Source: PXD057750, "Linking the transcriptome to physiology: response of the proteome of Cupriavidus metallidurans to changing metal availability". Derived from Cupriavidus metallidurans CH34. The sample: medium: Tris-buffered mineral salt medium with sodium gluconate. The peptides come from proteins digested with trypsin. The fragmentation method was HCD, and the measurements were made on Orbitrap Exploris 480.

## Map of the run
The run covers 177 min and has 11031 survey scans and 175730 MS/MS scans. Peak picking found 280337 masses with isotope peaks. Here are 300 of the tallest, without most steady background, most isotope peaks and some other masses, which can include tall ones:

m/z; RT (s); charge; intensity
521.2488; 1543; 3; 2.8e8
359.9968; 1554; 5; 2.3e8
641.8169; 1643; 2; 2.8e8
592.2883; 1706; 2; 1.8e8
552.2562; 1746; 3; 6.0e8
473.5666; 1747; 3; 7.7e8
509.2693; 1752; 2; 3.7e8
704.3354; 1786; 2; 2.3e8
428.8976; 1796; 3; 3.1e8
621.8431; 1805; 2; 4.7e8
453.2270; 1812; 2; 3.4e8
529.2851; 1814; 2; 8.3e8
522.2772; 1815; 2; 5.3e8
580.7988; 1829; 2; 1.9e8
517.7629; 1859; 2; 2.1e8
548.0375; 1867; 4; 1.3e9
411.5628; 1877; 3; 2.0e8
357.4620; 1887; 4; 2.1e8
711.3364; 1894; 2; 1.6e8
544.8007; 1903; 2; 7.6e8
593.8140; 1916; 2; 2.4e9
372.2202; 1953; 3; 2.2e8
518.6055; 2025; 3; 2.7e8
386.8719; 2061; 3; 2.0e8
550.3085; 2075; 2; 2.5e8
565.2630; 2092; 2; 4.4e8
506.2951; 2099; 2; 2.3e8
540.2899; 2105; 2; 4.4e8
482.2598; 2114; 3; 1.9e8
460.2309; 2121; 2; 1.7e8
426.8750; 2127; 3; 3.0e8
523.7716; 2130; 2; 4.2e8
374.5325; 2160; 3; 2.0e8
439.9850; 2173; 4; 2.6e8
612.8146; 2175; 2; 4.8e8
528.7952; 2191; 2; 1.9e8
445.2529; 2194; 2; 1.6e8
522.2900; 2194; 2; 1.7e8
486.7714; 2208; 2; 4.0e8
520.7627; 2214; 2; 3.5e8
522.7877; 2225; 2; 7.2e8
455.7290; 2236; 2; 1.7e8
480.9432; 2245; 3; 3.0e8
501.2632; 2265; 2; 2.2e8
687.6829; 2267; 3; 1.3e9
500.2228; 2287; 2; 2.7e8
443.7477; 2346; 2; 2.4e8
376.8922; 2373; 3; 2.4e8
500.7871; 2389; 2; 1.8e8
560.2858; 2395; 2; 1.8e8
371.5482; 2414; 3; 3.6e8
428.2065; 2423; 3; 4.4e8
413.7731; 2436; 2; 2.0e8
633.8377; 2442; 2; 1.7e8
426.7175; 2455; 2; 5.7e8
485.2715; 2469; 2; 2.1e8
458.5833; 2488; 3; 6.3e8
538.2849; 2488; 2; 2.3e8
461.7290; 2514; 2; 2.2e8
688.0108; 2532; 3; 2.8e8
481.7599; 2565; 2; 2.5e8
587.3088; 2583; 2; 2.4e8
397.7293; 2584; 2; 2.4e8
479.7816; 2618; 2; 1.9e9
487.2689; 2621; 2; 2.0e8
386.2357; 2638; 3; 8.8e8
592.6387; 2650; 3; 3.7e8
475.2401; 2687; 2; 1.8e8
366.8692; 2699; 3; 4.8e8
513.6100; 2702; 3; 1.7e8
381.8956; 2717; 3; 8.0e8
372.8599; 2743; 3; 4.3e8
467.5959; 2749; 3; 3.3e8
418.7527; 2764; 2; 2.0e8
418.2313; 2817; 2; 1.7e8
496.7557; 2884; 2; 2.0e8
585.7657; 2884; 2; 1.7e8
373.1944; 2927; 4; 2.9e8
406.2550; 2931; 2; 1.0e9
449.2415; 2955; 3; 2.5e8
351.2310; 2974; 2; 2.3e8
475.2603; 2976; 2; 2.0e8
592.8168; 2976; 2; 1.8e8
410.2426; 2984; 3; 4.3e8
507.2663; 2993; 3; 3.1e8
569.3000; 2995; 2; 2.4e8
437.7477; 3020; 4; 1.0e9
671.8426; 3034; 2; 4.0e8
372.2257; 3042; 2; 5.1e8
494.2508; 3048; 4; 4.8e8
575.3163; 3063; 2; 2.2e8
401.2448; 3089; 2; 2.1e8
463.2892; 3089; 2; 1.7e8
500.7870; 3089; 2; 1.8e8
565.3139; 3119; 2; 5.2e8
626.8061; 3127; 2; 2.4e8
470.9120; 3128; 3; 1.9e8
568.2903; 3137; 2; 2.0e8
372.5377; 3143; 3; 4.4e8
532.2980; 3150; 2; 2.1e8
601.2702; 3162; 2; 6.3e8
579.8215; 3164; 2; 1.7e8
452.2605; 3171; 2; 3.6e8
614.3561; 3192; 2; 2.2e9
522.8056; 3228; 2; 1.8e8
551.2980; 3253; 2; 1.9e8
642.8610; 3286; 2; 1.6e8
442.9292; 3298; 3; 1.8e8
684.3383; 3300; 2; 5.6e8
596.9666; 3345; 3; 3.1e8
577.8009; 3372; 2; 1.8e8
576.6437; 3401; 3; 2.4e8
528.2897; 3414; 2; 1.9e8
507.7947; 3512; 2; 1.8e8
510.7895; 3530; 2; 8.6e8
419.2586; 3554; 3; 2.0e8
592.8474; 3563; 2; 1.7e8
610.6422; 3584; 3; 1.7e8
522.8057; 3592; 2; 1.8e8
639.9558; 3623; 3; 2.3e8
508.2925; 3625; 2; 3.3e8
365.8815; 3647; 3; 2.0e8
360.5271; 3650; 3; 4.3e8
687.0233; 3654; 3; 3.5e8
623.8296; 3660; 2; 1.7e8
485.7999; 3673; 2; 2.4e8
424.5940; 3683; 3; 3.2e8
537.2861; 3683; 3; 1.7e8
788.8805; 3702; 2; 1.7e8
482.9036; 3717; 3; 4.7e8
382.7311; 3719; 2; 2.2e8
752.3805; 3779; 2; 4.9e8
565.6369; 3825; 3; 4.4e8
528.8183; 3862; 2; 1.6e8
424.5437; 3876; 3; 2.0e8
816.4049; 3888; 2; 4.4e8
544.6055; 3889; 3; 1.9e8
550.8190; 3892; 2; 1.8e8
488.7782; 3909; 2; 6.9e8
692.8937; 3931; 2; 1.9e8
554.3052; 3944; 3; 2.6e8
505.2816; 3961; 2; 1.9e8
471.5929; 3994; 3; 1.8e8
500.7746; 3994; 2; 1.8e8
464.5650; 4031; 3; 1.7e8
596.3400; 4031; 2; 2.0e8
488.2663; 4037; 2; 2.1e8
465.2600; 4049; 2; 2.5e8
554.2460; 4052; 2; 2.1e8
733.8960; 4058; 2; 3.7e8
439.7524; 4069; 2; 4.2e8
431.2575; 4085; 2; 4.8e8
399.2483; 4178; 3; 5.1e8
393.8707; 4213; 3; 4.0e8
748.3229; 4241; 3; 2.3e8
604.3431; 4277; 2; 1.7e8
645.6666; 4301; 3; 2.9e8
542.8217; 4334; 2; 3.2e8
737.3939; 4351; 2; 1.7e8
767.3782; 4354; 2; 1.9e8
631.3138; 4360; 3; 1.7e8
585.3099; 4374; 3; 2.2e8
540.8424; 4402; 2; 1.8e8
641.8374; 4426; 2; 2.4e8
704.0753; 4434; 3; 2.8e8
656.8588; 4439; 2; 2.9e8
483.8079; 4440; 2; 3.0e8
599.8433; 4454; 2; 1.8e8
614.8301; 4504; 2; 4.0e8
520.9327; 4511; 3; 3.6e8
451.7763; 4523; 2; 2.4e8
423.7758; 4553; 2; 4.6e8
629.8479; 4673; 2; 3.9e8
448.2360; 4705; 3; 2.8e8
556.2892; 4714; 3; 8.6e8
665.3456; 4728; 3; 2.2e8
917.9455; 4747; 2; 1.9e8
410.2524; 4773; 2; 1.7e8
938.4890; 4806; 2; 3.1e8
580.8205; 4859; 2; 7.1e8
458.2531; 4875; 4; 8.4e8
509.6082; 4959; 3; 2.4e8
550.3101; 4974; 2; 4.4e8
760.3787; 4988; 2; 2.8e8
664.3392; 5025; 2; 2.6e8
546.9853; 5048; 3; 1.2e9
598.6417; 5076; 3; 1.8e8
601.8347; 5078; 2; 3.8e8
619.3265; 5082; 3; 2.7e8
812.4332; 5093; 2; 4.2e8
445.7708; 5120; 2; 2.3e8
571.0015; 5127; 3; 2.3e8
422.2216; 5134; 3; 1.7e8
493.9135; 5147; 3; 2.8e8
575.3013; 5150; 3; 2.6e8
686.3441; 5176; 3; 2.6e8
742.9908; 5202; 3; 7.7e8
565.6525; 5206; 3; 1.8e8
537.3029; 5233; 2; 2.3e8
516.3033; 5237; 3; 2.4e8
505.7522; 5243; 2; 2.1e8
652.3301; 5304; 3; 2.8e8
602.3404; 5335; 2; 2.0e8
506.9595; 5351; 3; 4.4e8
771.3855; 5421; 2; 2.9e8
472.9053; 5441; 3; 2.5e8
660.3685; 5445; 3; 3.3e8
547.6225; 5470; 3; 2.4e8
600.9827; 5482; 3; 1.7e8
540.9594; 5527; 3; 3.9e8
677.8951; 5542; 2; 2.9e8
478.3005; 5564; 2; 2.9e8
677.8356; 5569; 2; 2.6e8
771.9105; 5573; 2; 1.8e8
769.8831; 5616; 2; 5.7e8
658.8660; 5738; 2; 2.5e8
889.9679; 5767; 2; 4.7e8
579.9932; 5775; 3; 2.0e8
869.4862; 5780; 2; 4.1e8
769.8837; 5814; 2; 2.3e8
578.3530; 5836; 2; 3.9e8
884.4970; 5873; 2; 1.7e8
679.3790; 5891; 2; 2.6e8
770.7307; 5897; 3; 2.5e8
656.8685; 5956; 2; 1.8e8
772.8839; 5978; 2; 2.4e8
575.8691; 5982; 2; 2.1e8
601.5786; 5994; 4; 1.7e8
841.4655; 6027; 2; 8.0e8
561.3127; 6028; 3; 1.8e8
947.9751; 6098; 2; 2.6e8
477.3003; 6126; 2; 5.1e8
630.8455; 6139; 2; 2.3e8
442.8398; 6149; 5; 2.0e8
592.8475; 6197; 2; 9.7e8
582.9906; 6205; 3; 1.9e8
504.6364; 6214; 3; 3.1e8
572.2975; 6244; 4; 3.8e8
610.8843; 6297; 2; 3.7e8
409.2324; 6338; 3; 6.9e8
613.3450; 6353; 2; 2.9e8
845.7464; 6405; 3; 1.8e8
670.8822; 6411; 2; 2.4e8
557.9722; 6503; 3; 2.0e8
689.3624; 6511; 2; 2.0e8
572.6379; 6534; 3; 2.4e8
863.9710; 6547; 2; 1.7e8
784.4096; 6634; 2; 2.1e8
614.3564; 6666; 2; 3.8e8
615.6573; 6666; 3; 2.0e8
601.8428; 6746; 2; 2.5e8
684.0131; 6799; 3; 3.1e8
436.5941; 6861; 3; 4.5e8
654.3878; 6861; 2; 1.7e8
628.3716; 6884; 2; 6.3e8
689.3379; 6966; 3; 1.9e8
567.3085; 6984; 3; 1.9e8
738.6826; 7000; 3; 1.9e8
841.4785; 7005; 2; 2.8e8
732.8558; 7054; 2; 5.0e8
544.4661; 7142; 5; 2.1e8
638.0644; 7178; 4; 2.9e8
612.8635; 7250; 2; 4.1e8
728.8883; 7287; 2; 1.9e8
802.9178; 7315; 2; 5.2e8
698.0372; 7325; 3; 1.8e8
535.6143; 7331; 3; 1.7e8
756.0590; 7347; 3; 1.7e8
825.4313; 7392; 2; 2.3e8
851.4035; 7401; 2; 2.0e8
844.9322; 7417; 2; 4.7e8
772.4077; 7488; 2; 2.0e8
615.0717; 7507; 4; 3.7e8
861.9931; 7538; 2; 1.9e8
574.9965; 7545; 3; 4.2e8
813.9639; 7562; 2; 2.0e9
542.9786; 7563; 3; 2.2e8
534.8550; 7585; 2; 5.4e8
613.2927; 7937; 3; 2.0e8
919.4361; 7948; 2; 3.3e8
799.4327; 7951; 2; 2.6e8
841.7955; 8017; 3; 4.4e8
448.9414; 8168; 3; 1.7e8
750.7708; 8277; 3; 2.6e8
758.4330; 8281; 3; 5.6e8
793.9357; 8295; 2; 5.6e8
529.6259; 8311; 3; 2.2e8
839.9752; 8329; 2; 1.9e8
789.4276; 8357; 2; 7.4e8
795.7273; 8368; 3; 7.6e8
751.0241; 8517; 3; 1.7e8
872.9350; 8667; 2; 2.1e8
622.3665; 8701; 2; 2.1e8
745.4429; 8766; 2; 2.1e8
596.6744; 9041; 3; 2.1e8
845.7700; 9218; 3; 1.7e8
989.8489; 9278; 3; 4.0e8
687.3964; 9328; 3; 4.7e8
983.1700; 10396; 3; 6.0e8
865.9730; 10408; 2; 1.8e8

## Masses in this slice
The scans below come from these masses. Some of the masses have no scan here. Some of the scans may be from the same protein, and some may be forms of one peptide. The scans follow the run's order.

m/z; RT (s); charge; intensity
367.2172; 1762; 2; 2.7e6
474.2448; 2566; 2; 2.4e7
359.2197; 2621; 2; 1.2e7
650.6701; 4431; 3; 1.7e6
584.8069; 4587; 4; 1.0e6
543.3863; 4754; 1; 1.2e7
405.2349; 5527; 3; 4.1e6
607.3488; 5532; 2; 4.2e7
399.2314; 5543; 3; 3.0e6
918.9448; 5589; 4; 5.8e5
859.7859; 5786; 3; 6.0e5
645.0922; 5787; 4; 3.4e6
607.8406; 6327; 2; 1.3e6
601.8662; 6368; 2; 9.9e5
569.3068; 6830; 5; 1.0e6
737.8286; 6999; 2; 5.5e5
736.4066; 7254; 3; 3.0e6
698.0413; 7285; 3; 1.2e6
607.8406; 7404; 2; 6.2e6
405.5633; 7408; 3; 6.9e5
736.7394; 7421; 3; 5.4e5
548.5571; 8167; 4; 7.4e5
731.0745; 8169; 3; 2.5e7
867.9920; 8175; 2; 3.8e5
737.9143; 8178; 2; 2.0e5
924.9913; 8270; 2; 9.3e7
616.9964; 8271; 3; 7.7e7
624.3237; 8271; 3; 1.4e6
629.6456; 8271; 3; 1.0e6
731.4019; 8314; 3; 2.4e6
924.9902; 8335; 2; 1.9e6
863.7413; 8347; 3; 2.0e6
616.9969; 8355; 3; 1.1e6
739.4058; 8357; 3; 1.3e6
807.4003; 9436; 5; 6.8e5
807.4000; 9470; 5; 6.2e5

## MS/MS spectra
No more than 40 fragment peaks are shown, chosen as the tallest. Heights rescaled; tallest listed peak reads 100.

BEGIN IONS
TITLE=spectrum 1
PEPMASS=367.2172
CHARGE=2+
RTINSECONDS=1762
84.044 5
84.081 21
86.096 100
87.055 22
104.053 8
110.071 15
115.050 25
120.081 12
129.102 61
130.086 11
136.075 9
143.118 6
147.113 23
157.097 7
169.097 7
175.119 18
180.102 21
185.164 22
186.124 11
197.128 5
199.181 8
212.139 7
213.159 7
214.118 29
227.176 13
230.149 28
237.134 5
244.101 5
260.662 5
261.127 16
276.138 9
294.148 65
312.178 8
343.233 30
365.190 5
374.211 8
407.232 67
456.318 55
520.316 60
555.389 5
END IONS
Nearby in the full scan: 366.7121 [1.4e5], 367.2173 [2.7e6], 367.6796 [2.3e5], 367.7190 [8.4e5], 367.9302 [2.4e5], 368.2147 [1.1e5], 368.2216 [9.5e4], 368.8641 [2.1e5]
Sequence: GGVILM[+15.9949]K, confident, 99%
Peak assignments:
84.08,Imm-K-NH3
86.10,Imm-L/I
87.06,a2
104.05,Imm-M
115.05,b2
129.10,y1-H2O
130.09,y1-NH3
147.11,y1
157.10,internal GV
185.16,internal VI-CO
186.12,a3
199.18,internal IL-CO
213.16,internal VI
214.12,b3
227.18,internal IL
230.15,y2-CH4SO
260.66,y4++
261.13,internal LM[+15.9949]
276.14,y2-H2O
294.15,y2
343.23,y3-CH4SO
374.21,internal ILM[+15.9949]
407.23,y3
456.32,y4-CH4SO
520.32,y4
555.39,y5-CH4SO

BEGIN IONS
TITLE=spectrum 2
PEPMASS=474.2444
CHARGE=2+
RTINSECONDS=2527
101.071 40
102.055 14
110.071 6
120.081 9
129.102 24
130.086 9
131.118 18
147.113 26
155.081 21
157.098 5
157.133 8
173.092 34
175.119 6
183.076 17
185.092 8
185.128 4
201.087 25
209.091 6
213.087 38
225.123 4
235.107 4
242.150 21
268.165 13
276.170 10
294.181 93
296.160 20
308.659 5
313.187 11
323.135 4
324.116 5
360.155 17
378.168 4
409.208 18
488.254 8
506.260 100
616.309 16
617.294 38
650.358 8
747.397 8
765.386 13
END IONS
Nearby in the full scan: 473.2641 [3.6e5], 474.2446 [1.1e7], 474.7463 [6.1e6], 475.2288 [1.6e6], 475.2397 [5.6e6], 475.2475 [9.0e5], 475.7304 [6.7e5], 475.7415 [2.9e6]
Sequence: EALQPDFK, confident, 99%
Peak assignments:
101.07,Imm-Q
102.06,a1
120.08,Imm-F
129.10,y1-H2O
130.09,y1-NH3
147.11,y1
157.13,internal AL-CO
173.09,a2
183.08,b2-H2O
185.09,internal PD-CO
185.13,internal AL
201.09,b2
213.09,internal PD
242.15,internal LQ
276.17,y2-H2O
294.18,y2
296.16,b3-H2O
308.66,y5-H2O++
313.19,internal ALQ
360.16,internal PDF
409.21,y3
488.25,y4-H2O
506.26,y4
616.31,y5-H2O
617.29,y5-NH3
747.40,y6

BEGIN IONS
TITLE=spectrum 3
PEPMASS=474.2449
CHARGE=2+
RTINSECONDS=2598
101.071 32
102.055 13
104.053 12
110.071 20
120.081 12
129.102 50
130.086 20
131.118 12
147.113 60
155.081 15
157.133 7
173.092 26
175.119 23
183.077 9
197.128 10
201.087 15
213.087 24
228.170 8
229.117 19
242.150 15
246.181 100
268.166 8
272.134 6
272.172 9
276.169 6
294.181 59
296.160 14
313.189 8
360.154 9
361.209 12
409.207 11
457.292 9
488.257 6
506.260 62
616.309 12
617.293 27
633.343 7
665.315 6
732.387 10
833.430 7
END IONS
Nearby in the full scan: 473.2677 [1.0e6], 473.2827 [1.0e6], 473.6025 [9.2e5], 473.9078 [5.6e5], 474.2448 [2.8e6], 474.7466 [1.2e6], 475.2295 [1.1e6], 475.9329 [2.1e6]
The same precursor as scan 2. Shared peaks include scan 2's b2, y1, y2, y3 and y4.
Sequence: EALQPDFK, confident, 99%
Peak assignments:
101.07,Imm-Q
102.06,a1
120.08,Imm-F
129.10,y1-H2O
130.09,y1-NH3
147.11,y1
173.09,a2
183.08,b2-H2O
201.09,b2
213.09,internal PD
242.15,internal LQ
276.17,y2-H2O
294.18,y2
296.16,b3-H2O
313.19,internal ALQ
360.15,internal PDF
409.21,y3
506.26,y4
616.31,y5-H2O
617.29,y5-NH3

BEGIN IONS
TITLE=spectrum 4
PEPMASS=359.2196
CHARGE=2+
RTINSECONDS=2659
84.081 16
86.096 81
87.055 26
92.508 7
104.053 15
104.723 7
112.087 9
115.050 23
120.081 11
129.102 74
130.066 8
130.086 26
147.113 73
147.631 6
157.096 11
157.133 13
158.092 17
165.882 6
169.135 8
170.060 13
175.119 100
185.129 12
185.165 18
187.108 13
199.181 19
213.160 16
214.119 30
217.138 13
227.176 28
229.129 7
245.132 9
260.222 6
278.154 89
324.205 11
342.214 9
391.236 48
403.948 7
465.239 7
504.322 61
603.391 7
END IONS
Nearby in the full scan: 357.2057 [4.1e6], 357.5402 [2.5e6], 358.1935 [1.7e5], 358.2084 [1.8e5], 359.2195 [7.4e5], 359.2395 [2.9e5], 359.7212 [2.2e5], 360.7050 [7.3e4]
Compared with scan 1, this peptide measures about 16.00 Da lighter. Recurring here: scan 1's b2, b3 and y1. Shifted by that mass: scan 1's y2 to 278.15, y3 to 391.24, y4 to 504.32.
Sequence: GGVILMK, confident, 99%
Peak assignments:
84.08,Imm-K-NH3
86.10,Imm-L/I
87.06,a2
104.05,Imm-M
115.05,b2
129.10,y1-H2O
130.09,y1-NH3
147.11,y1
157.10,internal GV
185.17,internal VI-CO
199.18,internal IL-CO
213.16,internal VI
214.12,b3
217.14,internal LM-CO
227.18,internal IL
245.13,internal LM
278.15,y2
391.24,y3
504.32,y4
603.39,y5

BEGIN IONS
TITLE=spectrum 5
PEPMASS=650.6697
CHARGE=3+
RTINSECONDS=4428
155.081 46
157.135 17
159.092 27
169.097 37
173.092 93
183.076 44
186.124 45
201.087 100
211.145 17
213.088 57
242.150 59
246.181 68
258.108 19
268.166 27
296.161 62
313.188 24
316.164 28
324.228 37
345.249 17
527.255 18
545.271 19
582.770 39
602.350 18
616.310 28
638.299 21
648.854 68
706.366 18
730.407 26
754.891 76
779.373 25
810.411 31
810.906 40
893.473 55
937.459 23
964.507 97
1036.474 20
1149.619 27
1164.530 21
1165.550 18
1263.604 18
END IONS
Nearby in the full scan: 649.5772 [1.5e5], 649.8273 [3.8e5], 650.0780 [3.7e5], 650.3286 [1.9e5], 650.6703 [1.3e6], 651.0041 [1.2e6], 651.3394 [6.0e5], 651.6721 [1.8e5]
Sequence: EALQPDFK[+57.0215]AYQEQVVK, probable, 90%
Peak assignments:
173.09,a2
183.08,b2-H2O
201.09,b2
213.09,internal PD
242.15,internal LQ
246.18,y2
258.11,internal QE
296.16,b3-H2O
313.19,internal ALQ
345.25,y3
545.27,internal PDFK[+57.0215]
602.35,y5
616.31,internal PDFK[+57.0215]A
648.85,y10++
706.37,y11++
730.41,y6
754.89,y12++
779.37,internal PDFK[+57.0215]AY
810.41,y13-NH3++
810.91,y13-NH3++ isotope
893.47,y7
964.51,y8
1149.62,y9

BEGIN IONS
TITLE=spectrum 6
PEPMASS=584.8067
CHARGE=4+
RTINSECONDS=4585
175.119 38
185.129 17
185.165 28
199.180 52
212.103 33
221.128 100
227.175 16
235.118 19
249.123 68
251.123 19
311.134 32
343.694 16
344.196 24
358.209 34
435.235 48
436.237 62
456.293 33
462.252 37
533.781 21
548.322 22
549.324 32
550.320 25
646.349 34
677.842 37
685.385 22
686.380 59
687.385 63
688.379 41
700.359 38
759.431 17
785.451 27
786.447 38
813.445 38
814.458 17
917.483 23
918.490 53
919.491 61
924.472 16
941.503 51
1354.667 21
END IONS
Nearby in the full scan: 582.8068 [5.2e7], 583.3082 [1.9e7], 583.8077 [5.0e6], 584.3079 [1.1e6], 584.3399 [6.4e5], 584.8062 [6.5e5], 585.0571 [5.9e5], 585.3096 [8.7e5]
Sequence: IAAGVYPNPVPHADFVTTTTHK, possible, 45%
Peak assignments:
185.13,b2
677.84,y12++
917.48,y8-NH3
1354.67,y12

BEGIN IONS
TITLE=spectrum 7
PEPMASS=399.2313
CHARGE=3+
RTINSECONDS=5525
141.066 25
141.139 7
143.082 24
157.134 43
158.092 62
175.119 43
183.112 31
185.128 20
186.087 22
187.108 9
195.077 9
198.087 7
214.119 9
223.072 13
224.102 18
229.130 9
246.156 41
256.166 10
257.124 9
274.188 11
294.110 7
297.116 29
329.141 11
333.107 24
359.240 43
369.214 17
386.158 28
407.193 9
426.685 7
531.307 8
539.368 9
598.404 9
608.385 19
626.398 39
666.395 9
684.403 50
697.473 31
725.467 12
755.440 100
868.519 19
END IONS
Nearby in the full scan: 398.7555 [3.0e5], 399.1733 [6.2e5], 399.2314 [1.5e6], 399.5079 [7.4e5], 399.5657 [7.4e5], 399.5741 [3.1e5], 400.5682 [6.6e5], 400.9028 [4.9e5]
Sequence: NAAALAET[-18.0106]LIAR, likely, 65%; alternatively NAAALAE[-18.0106]TLIAR, unlikely, 25%
Peak assignments for the leading candidate:
143.08,internal AA
157.13,internal AL-CO
158.09,a2
175.12,y1
185.13,internal AL
186.09,b2
214.12,internal AAA
229.13,a3
246.16,y2
256.17,internal AAL
257.12,b3
359.24,y3
369.21,y7-H2O++
666.40,y6-H2O
684.40,y6
755.44,y7
868.52,y8

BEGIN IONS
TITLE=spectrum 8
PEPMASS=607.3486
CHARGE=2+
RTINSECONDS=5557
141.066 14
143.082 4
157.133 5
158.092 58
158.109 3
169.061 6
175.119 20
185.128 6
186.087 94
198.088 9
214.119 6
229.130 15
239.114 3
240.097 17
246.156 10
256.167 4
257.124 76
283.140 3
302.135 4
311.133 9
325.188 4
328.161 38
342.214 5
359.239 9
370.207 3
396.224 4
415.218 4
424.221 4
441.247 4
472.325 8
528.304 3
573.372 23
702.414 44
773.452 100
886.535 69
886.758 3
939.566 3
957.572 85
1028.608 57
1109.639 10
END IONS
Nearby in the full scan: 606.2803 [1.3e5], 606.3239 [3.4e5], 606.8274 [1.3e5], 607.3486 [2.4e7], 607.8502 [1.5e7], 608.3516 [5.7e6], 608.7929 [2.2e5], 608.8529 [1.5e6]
Sequence: NAAALAETLIAR, confident, 99%
Peak assignments:
143.08,internal AA
157.13,internal AL-CO
158.09,a2
169.06,b2-NH3
175.12,y1
185.13,internal AL
186.09,b2
214.12,internal AAA
229.13,a3
239.11,b3-H2O
240.10,b3-NH3
246.16,y2
256.17,internal AAL
257.12,b3
302.14,internal AET
311.13,b4-NH3
328.16,b4
342.21,y3-NH3
359.24,y3
415.22,internal LAET
424.22,b5-NH3
441.25,b5
472.33,y4
573.37,y5
702.41,y6
773.45,y7
886.54,y8
939.57,y9-H2O
957.57,y9
1028.61,y10

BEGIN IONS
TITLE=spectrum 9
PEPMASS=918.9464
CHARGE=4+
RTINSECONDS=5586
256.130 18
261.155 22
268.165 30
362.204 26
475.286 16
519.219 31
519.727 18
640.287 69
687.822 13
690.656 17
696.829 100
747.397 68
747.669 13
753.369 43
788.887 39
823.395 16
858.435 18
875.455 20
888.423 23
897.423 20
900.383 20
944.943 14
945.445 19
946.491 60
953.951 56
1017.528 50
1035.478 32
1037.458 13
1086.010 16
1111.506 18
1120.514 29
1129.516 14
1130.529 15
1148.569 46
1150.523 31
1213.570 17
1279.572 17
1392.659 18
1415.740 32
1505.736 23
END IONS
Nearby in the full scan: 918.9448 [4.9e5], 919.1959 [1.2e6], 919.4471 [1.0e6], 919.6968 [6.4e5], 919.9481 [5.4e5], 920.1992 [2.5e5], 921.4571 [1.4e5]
Sequence: ENQRQEDHIELIASENYTSPAVMAAQGSQLTNK, confident, 99%
Peak assignments:
256.13,internal SPA
261.16,y2
268.17,internal PAV
362.20,y3
475.29,y4
519.22,b8++
640.29,b10++
687.82,b11-H2O++
690.66,b17+++
696.83,b11++
747.40,y7
753.37,b12++
788.89,b13++
823.40,b14-H2O++
858.44,y8-NH3
875.46,y8
888.42,b15-NH3++
900.38,b7
944.94,b16-H2O++
945.45,b16-NH3++
946.49,y9
953.95,b16++
1017.53,y10
1035.48,b17++
1037.46,b8
1086.01,b18++
1120.51,b19-H2O++
1129.52,b19++
1148.57,y11
1150.52,b9
1213.57,b21++
1279.57,b10
1392.66,b11
1415.74,y14
1505.74,b12

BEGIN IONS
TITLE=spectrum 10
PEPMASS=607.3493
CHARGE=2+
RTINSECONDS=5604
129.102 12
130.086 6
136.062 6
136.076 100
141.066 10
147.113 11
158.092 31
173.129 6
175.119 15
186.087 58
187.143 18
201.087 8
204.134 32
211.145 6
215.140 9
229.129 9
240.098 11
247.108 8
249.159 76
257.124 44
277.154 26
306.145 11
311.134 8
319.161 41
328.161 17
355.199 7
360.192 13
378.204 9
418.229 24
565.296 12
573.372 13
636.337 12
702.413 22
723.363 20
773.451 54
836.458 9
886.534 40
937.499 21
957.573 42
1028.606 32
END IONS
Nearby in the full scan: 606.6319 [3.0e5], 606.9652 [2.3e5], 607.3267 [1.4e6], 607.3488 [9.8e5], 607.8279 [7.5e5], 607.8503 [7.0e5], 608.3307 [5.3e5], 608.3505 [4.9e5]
Same precursor as scan 8. Shared peaks include scan 8's b4, y1, y5, y6, y7, y8, y9 and y10.
Sequence: NAAALAETLIAR, confident, 99%
Peak assignments:
158.09,a2
175.12,y1
186.09,b2
187.14,internal TL-CO
201.09,internal AE
215.14,internal TL
229.13,a3
240.10,b3-NH3
257.12,b3
311.13,b4-NH3
328.16,b4
573.37,y5
702.41,y6
773.45,y7
886.53,y8
957.57,y9
1028.61,y10

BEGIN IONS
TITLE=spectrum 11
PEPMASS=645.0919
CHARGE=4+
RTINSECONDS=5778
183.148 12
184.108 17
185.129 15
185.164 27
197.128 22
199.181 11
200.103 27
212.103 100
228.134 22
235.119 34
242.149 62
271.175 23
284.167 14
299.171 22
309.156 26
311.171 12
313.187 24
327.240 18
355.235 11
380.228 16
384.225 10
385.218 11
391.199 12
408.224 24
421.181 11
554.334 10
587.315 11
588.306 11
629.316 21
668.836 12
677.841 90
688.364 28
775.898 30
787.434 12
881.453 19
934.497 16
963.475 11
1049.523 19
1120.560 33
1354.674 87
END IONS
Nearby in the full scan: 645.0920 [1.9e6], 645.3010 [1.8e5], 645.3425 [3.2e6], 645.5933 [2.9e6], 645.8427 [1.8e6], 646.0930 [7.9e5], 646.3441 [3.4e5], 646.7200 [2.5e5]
Sequence: AGLIAAGVYPNPVPHADFVTTTTHK, confident, 99%
Peak assignments:
184.11,y3-H2O++
185.13,internal IA
197.13,internal PV
200.10,internal AAG
212.10,internal PN
228.13,internal AGV
235.12,internal PH
242.15,b3
284.17,y2
299.17,internal AAGV
309.16,internal PNP
311.17,internal NPV
313.19,internal IAAG
327.24,a4
355.24,b4
385.22,y3
391.20,internal AGVY
408.22,internal PNPV
421.18,internal PHAD
554.33,b7
587.32,y5
629.32,y11++
668.84,y12-H2O++
677.84,y12++
688.36,y6
775.90,y14++
787.43,y7
881.45,y16++
934.50,y8
1049.52,y9
1120.56,y10
1354.67,y12

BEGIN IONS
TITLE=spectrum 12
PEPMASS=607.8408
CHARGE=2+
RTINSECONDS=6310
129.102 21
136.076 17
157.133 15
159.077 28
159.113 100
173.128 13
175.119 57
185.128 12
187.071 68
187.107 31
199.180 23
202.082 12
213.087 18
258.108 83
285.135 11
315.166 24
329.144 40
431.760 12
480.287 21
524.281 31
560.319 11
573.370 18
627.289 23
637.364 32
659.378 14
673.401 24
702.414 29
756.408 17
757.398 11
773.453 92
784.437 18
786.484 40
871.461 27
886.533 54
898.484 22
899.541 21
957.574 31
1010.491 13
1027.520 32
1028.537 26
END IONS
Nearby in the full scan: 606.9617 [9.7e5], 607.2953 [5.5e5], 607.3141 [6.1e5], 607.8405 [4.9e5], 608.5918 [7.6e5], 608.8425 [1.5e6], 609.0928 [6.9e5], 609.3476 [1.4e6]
Compared with scan 10, this peptide measures about 0.98 Da heavier. Recurring here: scan 10's y1, y5, y6, y7, y8 and y9. Shifted by that mass: that scan's b2 to 187.07, b3 to 258.11, b4 to 329.14.
Sequence: N[+0.9840]AAALAETLIAR, confident, 98%
Peak assignments:
157.13,internal AL-CO
159.08,a2
175.12,y1
185.13,internal AL
187.07,b2
258.11,b3
329.14,b4
573.37,y5
702.41,y6
773.45,y7
886.53,y8
957.57,y9

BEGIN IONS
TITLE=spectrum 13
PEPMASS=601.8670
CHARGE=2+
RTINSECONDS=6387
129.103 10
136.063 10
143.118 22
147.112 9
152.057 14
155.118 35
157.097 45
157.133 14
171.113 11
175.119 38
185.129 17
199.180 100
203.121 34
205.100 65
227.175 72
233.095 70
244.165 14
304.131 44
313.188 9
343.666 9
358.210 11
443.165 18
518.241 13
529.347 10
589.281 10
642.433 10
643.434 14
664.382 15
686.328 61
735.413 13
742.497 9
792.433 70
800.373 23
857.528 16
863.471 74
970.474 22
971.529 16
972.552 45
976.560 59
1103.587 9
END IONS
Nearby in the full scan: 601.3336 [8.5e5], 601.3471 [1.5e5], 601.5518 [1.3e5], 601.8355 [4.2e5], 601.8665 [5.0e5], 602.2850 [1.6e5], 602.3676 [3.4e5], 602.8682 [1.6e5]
Sequence: LIIAGASAFALR, confident, 99%
Peak assignments:
175.12,y1
199.18,a2
227.18,b2
313.19,internal IAGA
664.38,y6
735.41,y7
792.43,y8
863.47,y9
976.56,y10

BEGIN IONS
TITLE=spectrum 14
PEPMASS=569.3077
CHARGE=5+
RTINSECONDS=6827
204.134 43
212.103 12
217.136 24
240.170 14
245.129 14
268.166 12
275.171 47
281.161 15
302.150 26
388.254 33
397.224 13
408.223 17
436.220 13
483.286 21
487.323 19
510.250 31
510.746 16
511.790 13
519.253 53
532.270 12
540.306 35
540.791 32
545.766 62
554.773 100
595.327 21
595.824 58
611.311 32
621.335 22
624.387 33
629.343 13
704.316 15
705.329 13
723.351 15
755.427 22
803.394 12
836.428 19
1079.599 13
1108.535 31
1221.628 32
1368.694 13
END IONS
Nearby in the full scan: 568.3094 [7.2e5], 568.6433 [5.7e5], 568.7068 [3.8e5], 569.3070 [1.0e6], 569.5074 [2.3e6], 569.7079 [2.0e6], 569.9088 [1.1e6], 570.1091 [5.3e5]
Sequence: AEHEK[+57.0215]AINSAIFPGIQGGPLMHVIAGK, unlikely, 35%; alternatively [+57.0215]-AEHEKAINSAIFPGIQGGPLMHVIAGK, unlikely, 25%; alternatively AEH[+57.0215]EKAINSAIFPGIQGGPLMHVIAGK, unlikely, 10%
Peak assignments for the leading candidate:
204.13,y2
212.10,internal GGP
245.13,internal FP
268.17,internal PGI
275.17,y3
302.15,internal FPG
388.25,y4
483.29,y9++
487.32,y5
510.25,b9-H2O++
510.75,b9-NH3++
511.79,y10++
519.25,b9++
540.31,y11++
545.77,b10-H2O++
554.77,b10++
595.82,y12-NH3++
611.31,b11++
624.39,y6
705.33,b6-H2O
723.35,b6
755.43,y7
836.43,b7
1079.60,y11
1108.54,b10
1221.63,b11
1368.69,b12

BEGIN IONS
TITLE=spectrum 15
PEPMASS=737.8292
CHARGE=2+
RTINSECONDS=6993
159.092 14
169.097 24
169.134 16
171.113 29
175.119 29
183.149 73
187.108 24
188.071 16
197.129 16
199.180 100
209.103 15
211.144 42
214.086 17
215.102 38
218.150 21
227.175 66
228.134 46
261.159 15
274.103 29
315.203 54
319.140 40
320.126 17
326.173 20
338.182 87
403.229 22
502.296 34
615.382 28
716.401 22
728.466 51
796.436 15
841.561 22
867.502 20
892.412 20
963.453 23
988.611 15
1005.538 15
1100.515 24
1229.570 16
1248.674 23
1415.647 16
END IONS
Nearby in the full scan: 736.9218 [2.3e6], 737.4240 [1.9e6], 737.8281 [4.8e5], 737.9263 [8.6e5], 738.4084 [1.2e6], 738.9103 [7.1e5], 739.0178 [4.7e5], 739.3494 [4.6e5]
Sequence: unassigned

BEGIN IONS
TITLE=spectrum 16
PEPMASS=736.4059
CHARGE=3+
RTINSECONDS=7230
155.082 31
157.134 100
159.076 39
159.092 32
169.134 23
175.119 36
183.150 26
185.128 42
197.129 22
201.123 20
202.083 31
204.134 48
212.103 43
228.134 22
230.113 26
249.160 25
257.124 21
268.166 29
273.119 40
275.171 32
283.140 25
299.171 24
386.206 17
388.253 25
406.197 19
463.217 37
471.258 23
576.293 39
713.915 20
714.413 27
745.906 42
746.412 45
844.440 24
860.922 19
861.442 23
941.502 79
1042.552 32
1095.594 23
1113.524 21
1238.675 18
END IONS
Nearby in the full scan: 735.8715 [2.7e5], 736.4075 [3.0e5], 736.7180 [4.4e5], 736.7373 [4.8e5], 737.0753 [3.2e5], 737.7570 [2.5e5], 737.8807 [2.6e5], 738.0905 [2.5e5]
Sequence: AINSAIFPGIQGGPLM[+15.9949]HVIAGK, probable, 90%
Peak assignments:
157.13,a2
185.13,b2
204.13,y2
212.10,internal GGP
268.17,internal PGI
273.12,internal NSA
275.17,y3
299.17,b3
386.21,b4
388.25,y4
713.92,y15-CH4SO++
714.41,y15-CH4SO++ isotope
745.91,y15++
746.41,y15++ isotope
1095.59,y11

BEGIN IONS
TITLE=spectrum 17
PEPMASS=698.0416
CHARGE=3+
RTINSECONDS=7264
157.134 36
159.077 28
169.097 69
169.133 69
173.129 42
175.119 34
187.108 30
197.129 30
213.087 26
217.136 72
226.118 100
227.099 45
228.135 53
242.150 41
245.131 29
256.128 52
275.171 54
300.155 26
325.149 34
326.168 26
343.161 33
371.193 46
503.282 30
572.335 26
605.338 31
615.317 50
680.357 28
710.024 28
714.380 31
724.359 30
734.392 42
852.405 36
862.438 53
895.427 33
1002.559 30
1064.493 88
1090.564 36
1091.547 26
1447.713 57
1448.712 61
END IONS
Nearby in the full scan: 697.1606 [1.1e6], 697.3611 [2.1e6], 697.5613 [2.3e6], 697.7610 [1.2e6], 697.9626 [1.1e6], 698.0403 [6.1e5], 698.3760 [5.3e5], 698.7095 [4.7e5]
Sequence: SRFTIEQIDPEVFAAIQK, probable, 90%
Peak assignments:
275.17,y2
605.34,b5
862.44,b7
1002.56,y9
Further peaks fit a co-eluting peptide: IMEGLAVPASSIVSPQIFGHPGTKPDAYDVEGAK, 5+, precursor 697.16. Ions: b2 245.13, y5 503.28, b6 615.32, b7 714.38, y8 852.41, y10 1064.49

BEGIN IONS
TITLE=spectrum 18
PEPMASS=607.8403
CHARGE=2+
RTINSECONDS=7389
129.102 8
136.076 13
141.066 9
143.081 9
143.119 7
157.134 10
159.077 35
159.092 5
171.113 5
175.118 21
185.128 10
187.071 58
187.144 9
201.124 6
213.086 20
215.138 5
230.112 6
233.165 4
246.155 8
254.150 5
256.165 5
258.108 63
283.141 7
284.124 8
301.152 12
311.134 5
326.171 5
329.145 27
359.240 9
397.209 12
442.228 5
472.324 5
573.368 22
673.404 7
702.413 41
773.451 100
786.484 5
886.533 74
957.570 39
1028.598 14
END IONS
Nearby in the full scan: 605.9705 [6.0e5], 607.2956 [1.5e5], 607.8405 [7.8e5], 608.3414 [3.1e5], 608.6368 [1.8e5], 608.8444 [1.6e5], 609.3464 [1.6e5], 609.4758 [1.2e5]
Same precursor as scan 12, but 18 min later. Recurring here: scan 12's b3, b4, y1, y5, y6, y7, y8 and y9.
Sequence: N[+0.9840]AAALAETLIAR, confident, 98%
Peak assignments:
143.08,internal AA
157.13,internal AL-CO
159.08,a2
175.12,y1
185.13,internal AL
187.07,b2
187.14,internal TL-CO
215.14,internal TL
230.11,a3
246.16,y2
256.17,internal AAL
258.11,b3
301.15,a4
311.13,b4-H2O
329.15,b4
359.24,y3
442.23,b5
472.32,y4
573.37,y5
702.41,y6
773.45,y7
886.53,y8
957.57,y9
1028.60,y10

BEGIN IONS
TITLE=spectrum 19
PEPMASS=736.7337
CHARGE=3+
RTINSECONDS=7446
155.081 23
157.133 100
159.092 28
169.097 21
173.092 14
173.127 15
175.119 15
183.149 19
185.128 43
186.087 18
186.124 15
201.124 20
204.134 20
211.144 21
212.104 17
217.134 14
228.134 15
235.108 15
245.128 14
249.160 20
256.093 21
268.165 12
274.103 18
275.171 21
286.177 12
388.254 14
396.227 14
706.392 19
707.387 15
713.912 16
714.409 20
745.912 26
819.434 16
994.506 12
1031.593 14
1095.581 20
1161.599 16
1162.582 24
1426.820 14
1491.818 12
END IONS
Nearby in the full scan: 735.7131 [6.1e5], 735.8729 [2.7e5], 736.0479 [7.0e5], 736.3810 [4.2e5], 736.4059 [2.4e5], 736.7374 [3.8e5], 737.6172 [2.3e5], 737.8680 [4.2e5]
Relative to scan 16, this peptide measures about 0.98 Da heavier. The peaks in common include that scan's b2, y2, y3, y4, y11 and y15++.
Sequence: AIN[+0.9840]SAIFPGIQGGPLM[+15.9949]HVIAGK, likely, 80%
Peak assignments:
157.13,a2
185.13,b2
186.12,y2-H2O
204.13,y2
212.10,internal GGP
256.09,internal N[+0.9840]SA-H2O
268.17,internal PGI
274.10,internal N[+0.9840]SA
275.17,y3
388.25,y4
707.39,internal PLM[+15.9949]HVI
713.91,y15-CH4SO++
714.41,y15-CH4SO++ isotope
745.91,y15++
819.43,y16++
994.51,b20-NH3++
1031.59,y11-CH4SO
1095.58,y11
1426.82,y15-CH4SO

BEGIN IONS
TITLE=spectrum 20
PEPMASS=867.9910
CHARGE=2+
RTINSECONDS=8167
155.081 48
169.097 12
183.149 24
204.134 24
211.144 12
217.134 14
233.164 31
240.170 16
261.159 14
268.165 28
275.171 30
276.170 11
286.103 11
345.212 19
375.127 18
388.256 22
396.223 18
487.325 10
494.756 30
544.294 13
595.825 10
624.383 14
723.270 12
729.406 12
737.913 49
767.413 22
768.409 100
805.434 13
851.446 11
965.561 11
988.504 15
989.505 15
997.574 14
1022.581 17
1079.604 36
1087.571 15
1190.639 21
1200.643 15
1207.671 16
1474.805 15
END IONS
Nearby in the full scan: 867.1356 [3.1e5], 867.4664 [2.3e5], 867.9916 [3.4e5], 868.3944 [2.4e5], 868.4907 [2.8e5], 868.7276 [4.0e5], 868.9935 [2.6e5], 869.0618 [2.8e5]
Against scan 16, this peptide measures about 472.23 Da lighter. The peaks in common include scan 16's y2, y3 and y4.
Sequence: IFPGIQGGPLMHVIAGK, confident, 99%
Peak assignments:
204.13,y2
233.16,a2
261.16,b2
268.17,internal PGI
275.17,y3
388.26,y4
396.22,internal PGIQ
487.33,y5
595.83,y12-NH3++
624.38,y6
729.41,y15-NH3++
737.91,y15++
965.56,y9
1022.58,y10
1079.60,y11
1190.64,y12-NH3
1207.67,y12

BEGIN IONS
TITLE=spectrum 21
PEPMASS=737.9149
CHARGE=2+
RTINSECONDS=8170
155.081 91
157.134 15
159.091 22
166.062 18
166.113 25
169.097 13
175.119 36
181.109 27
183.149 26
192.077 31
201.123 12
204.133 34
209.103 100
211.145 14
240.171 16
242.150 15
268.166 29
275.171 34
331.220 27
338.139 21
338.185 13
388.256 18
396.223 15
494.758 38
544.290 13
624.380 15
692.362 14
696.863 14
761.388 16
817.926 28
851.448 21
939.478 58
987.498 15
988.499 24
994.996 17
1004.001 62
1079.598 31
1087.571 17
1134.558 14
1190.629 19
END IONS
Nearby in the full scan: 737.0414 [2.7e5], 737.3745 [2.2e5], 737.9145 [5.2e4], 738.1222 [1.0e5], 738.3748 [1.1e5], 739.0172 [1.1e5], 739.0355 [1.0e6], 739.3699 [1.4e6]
Compared with scan 20, the neutral mass is about 260.15 Da lighter. Recurring here: scan 20's y2, y3, y4, y6 and y11.
Sequence: PGIQGGPLMHVIAGK, confident, 99%
Peak assignments:
155.08,b2
204.13,y2
240.17,a3
242.15,internal IAG
268.17,b3
275.17,y3
388.26,y4
396.22,b4
494.76,b10++
544.29,b11++
624.38,y6
851.45,b9
988.50,b10
1079.60,y11
1087.57,b11
1190.63,y12-NH3

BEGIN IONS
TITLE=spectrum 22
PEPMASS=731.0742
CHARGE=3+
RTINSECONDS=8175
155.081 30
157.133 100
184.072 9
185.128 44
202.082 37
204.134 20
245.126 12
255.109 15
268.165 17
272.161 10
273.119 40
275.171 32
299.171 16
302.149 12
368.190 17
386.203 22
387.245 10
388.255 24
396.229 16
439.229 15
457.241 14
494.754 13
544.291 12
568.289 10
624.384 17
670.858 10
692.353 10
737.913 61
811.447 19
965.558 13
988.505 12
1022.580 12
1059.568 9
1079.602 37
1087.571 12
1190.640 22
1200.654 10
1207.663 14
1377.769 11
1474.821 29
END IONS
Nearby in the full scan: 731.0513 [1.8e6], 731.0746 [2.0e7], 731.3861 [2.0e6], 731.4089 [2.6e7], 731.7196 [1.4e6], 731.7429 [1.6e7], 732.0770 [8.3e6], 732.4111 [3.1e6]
Relative to scan 16, this peptide measures about 16.00 Da lighter. Shared peaks include scan 16's b2, b3, b4, y2, y3 and y4. Moved by the same mass, divided by the ion's charge: scan 16's y11 to 1079.60, y15++ to 737.91.
Sequence: AINSAIFPGIQGGPLMHVIAGK, confident, 99%
Peak assignments:
155.08,internal PG
157.13,a2
184.07,internal NS-H2O
185.13,b2
202.08,internal NS
204.13,y2
255.11,internal NSA-H2O
268.17,internal PGI
272.16,internal SAI
273.12,internal NSA
275.17,y3
299.17,b3
302.15,internal FPG
368.19,b4-H2O
386.20,b4
388.26,y4
439.23,b5-H2O
457.24,b5
624.38,y6
737.91,y15++
811.45,y16++
965.56,y9
1022.58,y10
1079.60,y11
1190.64,y12-NH3
1207.66,y12
1377.77,y14
1474.82,y15

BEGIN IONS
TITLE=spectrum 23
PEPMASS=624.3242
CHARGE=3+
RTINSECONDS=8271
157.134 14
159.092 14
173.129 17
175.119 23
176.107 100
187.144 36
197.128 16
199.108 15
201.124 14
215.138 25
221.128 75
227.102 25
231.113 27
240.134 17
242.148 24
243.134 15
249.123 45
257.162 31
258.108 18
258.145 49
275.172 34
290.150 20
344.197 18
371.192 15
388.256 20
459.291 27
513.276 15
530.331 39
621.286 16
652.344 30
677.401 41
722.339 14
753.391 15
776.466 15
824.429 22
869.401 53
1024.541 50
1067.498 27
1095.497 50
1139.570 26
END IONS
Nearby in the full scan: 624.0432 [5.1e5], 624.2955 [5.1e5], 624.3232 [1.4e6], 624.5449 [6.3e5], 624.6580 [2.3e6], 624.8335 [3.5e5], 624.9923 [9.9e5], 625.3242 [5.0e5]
Sequence: FTIEQIDPEVFAAIQK and a sodium ion in place of a proton (+21.982 Da), position not fixed by the fragments, probable, 90%
Peak assignments:
187.14,internal TI-CO
197.13,internal TI-H2O
199.11,internal PE-CO
215.14,internal TI
221.13,a2
227.10,internal PE
231.11,b2-H2O
242.15,internal QI
243.13,internal IE
249.12,b2
257.16,y2-H2O
258.11,internal EQ
258.15,y2-NH3
275.17,y2
290.15,internal FAA
344.20,b3-H2O
371.19,internal IEQ
388.26,y3
459.29,y4
530.33,y5
677.40,y6
776.47,y7
869.40,b7
1067.50,a9
1095.50,b9
1139.57,y10

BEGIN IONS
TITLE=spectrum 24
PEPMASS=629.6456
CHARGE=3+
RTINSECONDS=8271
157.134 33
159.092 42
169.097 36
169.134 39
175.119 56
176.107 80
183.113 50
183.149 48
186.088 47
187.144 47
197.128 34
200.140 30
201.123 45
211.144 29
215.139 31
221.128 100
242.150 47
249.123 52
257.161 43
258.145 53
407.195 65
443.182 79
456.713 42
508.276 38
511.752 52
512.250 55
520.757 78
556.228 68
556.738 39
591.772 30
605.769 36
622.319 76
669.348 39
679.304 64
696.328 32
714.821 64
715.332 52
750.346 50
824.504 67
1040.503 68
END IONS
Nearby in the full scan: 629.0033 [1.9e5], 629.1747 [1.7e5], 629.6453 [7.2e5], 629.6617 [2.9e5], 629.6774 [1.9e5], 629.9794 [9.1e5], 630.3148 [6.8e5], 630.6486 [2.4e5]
Sequence: FTIEQIDPEVFAAIQK with a calcium ion in place of two protons (+37.947 Da) (unlocalised), unlikely, 35%
Peak assignments:
221.13,a2
249.12,b2
257.16,y2-H2O
258.15,y2-NH3
511.75,y9-H2O++
512.25,y9-NH3++
520.76,y9++
1040.50,y9

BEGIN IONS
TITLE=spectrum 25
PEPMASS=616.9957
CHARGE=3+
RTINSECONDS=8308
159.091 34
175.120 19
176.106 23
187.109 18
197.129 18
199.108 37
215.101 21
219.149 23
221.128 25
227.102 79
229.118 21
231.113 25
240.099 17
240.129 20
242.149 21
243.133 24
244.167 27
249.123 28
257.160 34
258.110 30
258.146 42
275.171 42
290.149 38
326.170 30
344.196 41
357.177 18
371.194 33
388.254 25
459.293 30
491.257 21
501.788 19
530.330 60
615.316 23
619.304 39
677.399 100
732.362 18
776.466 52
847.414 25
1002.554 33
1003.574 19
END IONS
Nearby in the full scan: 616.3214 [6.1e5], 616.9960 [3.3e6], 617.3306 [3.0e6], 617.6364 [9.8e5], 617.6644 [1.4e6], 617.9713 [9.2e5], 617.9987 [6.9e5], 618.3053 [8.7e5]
Compared with scan 23, this peptide measures about 21.99 Da lighter. Recurring here: that scan's b2, y2, y3, y4, y5, y6 and y7. Moved by the same mass: that scan's b7 to 847.41.
Sequence: FTIEQIDPEVFAAIQK, confident, 99%
Peak assignments:
199.11,internal PE-CO
221.13,a2
227.10,internal PE
229.12,internal ID
231.11,b2-H2O
240.10,internal EQ-H2O
242.15,internal QI
243.13,internal IE
249.12,b2
257.16,y2-H2O
258.11,internal EQ
258.15,y2-NH3
275.17,y2
290.15,internal FAA
326.17,internal IDP
344.20,b3-H2O
357.18,internal QID
371.19,internal IEQ
388.25,y3
459.29,y4
501.79,y9++
530.33,y5
615.32,internal PEVFAA
619.30,b5
677.40,y6
776.47,y7
847.41,b7
1002.55,y9

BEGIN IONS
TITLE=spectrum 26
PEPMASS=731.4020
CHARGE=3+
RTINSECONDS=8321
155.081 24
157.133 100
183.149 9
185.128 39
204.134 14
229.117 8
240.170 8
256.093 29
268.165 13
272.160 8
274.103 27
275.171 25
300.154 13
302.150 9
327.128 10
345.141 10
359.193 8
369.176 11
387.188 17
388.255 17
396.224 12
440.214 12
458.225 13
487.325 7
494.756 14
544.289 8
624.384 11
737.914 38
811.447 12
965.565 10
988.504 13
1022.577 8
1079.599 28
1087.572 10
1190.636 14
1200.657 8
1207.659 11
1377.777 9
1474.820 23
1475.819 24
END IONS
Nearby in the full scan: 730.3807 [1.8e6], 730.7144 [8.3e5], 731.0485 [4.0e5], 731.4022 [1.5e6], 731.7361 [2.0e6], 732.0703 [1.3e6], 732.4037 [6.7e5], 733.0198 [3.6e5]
Relative to scan 22, the neutral mass is about 0.98 Da heavier. The peaks in common include scan 22's y9, y10, y11, y12, y14, y15, y15++ and y16++. Shifted by that mass: that scan's b3 to 300.15, b4 to 387.19, b5 to 458.23.
Sequence: AIN[+0.9840]SAIFPGIQGGPLMHVIAGK, confident, 99%
Peak assignments:
155.08,internal PG
157.13,a2
185.13,b2
204.13,y2
229.12,internal IN[+0.9840]
256.09,internal N[+0.9840]SA-H2O
268.17,internal PGI
272.16,a3
274.10,internal N[+0.9840]SA
275.17,y3
300.15,b3
302.15,internal FPG
359.19,a4
369.18,b4-H2O
387.19,b4
388.26,y4
396.22,internal PGIQ
440.21,b5-H2O
458.23,b5
487.33,y5
624.38,y6
737.91,y15++
811.45,y16++
965.57,y9
1022.58,y10
1079.60,y11
1190.64,y12-NH3
1207.66,y12
1377.78,y14
1474.82,y15
1475.82,y15 isotope

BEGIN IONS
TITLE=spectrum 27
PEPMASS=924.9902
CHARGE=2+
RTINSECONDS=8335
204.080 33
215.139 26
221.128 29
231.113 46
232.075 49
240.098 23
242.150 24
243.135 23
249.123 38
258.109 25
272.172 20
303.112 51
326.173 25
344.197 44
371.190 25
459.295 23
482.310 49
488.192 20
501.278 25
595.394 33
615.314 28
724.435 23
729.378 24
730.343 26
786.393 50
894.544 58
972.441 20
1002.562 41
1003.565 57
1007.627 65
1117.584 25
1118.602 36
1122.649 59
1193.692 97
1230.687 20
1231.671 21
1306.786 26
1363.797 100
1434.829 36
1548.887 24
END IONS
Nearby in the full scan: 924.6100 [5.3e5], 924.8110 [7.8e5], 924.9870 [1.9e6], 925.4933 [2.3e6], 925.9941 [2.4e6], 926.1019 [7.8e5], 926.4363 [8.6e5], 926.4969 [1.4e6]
The same neutral mass as scan 25, in a different charge state and at about the same time. Recurring here: scan 25's b2, y4 and y9.
Sequence: FTIEQIDPEVFAAIQK, probable, 90%
Peak assignments:
221.13,a2
231.11,b2-H2O
249.12,b2
344.20,b3-H2O
459.30,y4
1002.56,y9
1117.58,y10
1230.69,y11

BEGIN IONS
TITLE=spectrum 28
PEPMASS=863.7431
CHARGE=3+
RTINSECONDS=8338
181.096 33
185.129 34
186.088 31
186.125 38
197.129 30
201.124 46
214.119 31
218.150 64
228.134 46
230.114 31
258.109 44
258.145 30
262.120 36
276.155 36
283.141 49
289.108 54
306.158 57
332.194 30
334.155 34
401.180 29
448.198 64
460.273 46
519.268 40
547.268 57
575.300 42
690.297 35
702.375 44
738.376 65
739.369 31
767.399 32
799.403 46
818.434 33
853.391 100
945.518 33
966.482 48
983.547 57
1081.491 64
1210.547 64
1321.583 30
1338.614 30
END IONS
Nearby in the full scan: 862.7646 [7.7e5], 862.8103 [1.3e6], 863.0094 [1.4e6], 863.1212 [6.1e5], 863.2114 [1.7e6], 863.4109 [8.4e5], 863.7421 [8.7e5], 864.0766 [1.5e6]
Sequence: WFNVVSYGLNAQEDIDYDALEK, confident, 99%
Peak assignments:
185.13,internal AL
186.09,internal NA
186.13,internal NV-CO
214.12,internal NV
228.13,internal LN
230.11,internal QE-CO
258.11,internal QE
258.15,y2-H2O
262.12,internal FN
276.16,y2
306.16,a2
334.16,b2
448.20,b3
460.27,y4
519.27,a4
547.27,b4
575.30,y5
738.38,y6
853.39,y7
966.48,y8
1081.49,y9
1210.55,y10
1321.58,y11-NH3
1338.61,y11

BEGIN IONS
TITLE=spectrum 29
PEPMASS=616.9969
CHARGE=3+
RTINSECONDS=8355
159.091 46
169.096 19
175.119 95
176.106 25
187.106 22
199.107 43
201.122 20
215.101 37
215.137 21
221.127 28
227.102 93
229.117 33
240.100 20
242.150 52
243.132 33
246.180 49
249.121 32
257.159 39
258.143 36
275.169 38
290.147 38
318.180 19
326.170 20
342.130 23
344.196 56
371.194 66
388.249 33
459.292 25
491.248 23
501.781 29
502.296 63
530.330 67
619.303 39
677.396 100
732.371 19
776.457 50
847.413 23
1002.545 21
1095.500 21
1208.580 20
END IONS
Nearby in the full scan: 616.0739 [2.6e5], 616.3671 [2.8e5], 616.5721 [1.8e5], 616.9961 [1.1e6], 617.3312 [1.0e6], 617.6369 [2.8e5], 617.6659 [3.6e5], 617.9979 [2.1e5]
The same neutral mass as scan 27, at another charge and at about the same time. Shared peaks include scan 27's b2, y4 and y9.
Sequence: FTIEQIDPEVFAAIQK, confident, 99%
Peak assignments:
199.11,internal PE-CO
201.12,internal ID-CO
215.14,internal TI
221.13,a2
227.10,internal PE
229.12,internal ID
242.15,internal QI
243.13,internal IE
249.12,b2
257.16,y5-NH3++
258.14,y2-NH3
275.17,y2
290.15,internal FAA
318.18,internal VFA
326.17,internal IDP
342.13,internal DPE
344.20,b3-H2O
388.25,y3
459.29,y4
491.25,b4
501.78,y9++
530.33,y5
619.30,b5
677.40,y6
776.46,y7
847.41,b7
1002.55,y9

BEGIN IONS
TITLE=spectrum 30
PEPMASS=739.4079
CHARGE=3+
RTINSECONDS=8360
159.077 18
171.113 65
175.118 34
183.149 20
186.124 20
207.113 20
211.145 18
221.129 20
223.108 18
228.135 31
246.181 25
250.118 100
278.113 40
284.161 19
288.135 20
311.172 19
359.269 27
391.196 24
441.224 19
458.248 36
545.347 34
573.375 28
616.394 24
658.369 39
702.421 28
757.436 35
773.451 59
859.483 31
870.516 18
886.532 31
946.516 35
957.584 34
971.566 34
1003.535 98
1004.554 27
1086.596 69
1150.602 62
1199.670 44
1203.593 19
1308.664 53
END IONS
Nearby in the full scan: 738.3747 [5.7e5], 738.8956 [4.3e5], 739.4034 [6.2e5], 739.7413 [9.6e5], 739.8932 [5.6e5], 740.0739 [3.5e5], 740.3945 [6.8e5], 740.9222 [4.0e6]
Sequence: AYQEQVVK[+57.0215]NAAALAETLIAR, unlikely, 25%; alternatively [+57.0215]-AYQEQVVKNAAALAETLIAR, unlikely, 10%
Peak assignments for the leading candidate:
175.12,y1
207.11,a2
573.38,y5
702.42,y6
773.45,y7
886.53,y8
957.58,y9
1003.54,b8

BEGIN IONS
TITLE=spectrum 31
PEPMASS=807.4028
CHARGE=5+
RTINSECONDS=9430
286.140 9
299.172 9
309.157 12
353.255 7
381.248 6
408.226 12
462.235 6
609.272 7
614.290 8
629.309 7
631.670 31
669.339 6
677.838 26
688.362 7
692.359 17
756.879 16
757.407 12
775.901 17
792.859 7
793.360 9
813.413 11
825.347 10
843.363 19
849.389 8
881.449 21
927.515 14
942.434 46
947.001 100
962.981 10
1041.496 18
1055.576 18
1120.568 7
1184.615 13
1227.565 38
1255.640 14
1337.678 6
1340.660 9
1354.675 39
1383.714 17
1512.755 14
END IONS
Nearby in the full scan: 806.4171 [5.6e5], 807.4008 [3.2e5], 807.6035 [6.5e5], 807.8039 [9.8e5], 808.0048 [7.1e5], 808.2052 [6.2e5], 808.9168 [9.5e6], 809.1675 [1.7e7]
Compared with scan 11, the neutral mass is about 1455.64 Da heavier. Shared peaks include that scan's y6, y10, y11++, y12, y12++, y14++ and y16++.
Sequence: AVGAYFMVDMAHYAGLIAAGVYPNPVPHADFVTTTTHK, probable, 90%
Peak assignments:
299.17,b4
309.16,internal PNP
408.23,internal PNPV
462.24,b5
629.31,y11++
677.84,y12++
688.36,y6
775.90,y14++
792.86,b15++
793.36,b15++ isotope
849.39,b16++
881.45,y16++
962.98,y17++
1120.57,y10
1354.68,y12

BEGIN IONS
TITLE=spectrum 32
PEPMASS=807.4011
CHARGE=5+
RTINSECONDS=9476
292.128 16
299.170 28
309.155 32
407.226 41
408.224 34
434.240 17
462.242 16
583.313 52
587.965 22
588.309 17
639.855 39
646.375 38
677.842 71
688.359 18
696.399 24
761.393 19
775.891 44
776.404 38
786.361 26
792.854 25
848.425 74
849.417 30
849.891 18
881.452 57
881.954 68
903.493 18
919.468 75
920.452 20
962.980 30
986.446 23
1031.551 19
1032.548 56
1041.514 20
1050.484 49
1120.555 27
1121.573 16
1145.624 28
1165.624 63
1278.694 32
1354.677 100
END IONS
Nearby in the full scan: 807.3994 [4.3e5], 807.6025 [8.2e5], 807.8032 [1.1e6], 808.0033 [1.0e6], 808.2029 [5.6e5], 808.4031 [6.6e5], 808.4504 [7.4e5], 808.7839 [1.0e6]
The same precursor as scan 31. The peaks in common include that scan's b15++, y6, y10, y12, y12++, y14++, y16++ and y17++.
Sequence: AVGAYFMVDMAHYAGLIAAGVYPNPVPHADFVTTTTHK, possible, 60%
Peak assignments:
292.13,internal GAY
299.17,b4
309.16,internal PNP
408.22,internal PNPV
434.24,a5
462.24,b5
587.97,y16+++
677.84,y12++
688.36,y6
775.89,y14++
792.85,b15++
881.45,y16++
881.95,y16++ isotope
962.98,y17++
1120.56,y10
1354.68,y12

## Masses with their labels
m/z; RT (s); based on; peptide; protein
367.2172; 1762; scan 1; GGVILM[+15.9949]K; glyA
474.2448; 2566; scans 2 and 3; EALQPDFK; glyA
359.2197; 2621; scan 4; GGVILMK; glyA
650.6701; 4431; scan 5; EALQPDFK[+57.0215]AYQEQVVK; glyA
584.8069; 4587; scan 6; IAAGVYPNPVPHADFVTTTTHK (only a guess); glyA, if the peptide is right
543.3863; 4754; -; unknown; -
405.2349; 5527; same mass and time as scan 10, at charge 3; NAAALAETLIAR; glyA
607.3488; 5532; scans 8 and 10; NAAALAETLIAR; glyA
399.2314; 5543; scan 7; NAAALAET[-18.0106]LIAR (site uncertain); glyA
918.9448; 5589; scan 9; ENQRQEDHIELIASENYTSPAVMAAQGSQLTNK; glyA
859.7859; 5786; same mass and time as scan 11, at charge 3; AGLIAAGVYPNPVPHADFVTTTTHK; glyA
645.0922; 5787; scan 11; AGLIAAGVYPNPVPHADFVTTTTHK; glyA
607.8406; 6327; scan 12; N[+0.9840]AAALAETLIAR; glyA
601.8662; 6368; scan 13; LIIAGASAFALR; glyA
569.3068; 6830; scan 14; AEHEK[+57.0215]AINSAIFPGIQGGPLMHVIAGK (only a guess); glyA, if the peptide is right
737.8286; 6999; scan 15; unknown; -
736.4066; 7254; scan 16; AINSAIFPGIQGGPLM[+15.9949]HVIAGK; glyA
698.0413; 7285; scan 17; SRFTIEQIDPEVFAAIQK; glyA
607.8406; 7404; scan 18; N[+0.9840]AAALAETLIAR; glyA
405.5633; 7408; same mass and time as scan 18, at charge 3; N[+0.9840]AAALAETLIAR; glyA
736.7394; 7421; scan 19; AIN[+0.9840]SAIFPGIQGGPLM[+15.9949]HVIAGK (uncertain); glyA, if the peptide is right
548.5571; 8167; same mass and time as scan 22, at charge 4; AINSAIFPGIQGGPLMHVIAGK; glyA
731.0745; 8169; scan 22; AINSAIFPGIQGGPLMHVIAGK; glyA
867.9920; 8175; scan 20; IFPGIQGGPLMHVIAGK; glyA
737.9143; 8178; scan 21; PGIQGGPLMHVIAGK; glyA
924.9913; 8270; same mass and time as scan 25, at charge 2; FTIEQIDPEVFAAIQK; glyA
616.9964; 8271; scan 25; FTIEQIDPEVFAAIQK; glyA
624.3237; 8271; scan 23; FTIEQIDPEVFAAIQK with a sodium ion in place of a proton (+21.982 Da) (unlocalised); glyA
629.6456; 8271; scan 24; FTIEQIDPEVFAAIQK, carrying a calcium ion in place of two protons (+37.947 Da) at an undetermined site (only a guess); glyA, if the peptide is right
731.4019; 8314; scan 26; AIN[+0.9840]SAIFPGIQGGPLMHVIAGK; glyA
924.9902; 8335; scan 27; FTIEQIDPEVFAAIQK; glyA
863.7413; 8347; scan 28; WFNVVSYGLNAQEDIDYDALEK; glyA
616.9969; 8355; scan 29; FTIEQIDPEVFAAIQK; glyA
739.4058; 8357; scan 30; AYQEQVVK[+57.0215]NAAALAETLIAR (only a guess); glyA, if the peptide is right
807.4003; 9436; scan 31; AVGAYFMVDMAHYAGLIAAGVYPNPVPHADFVTTTTHK; glyA
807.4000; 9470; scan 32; AVGAYFMVDMAHYAGLIAAGVYPNPVPHADFVTTTTHK (uncertain); glyA, if the peptide is right

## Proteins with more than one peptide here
- Scans 1, 2, 3, 4, 5, 7, 8, 9, 10, 11, 12, 13, 16, 17, 18, 20, 21, 22, 23, 25, 26, 27, 28, 29 and 31: 14 peptides of Serine hydroxymethyltransferase (glyA, Q1LJX3). These scans cover residues 98-148, 233-254, 263-274, 286-323, 330-336, 342-363 and 369-396 of its 508 residues. Scans 6, 14, 19, 24, 30 and 32 may belong here too.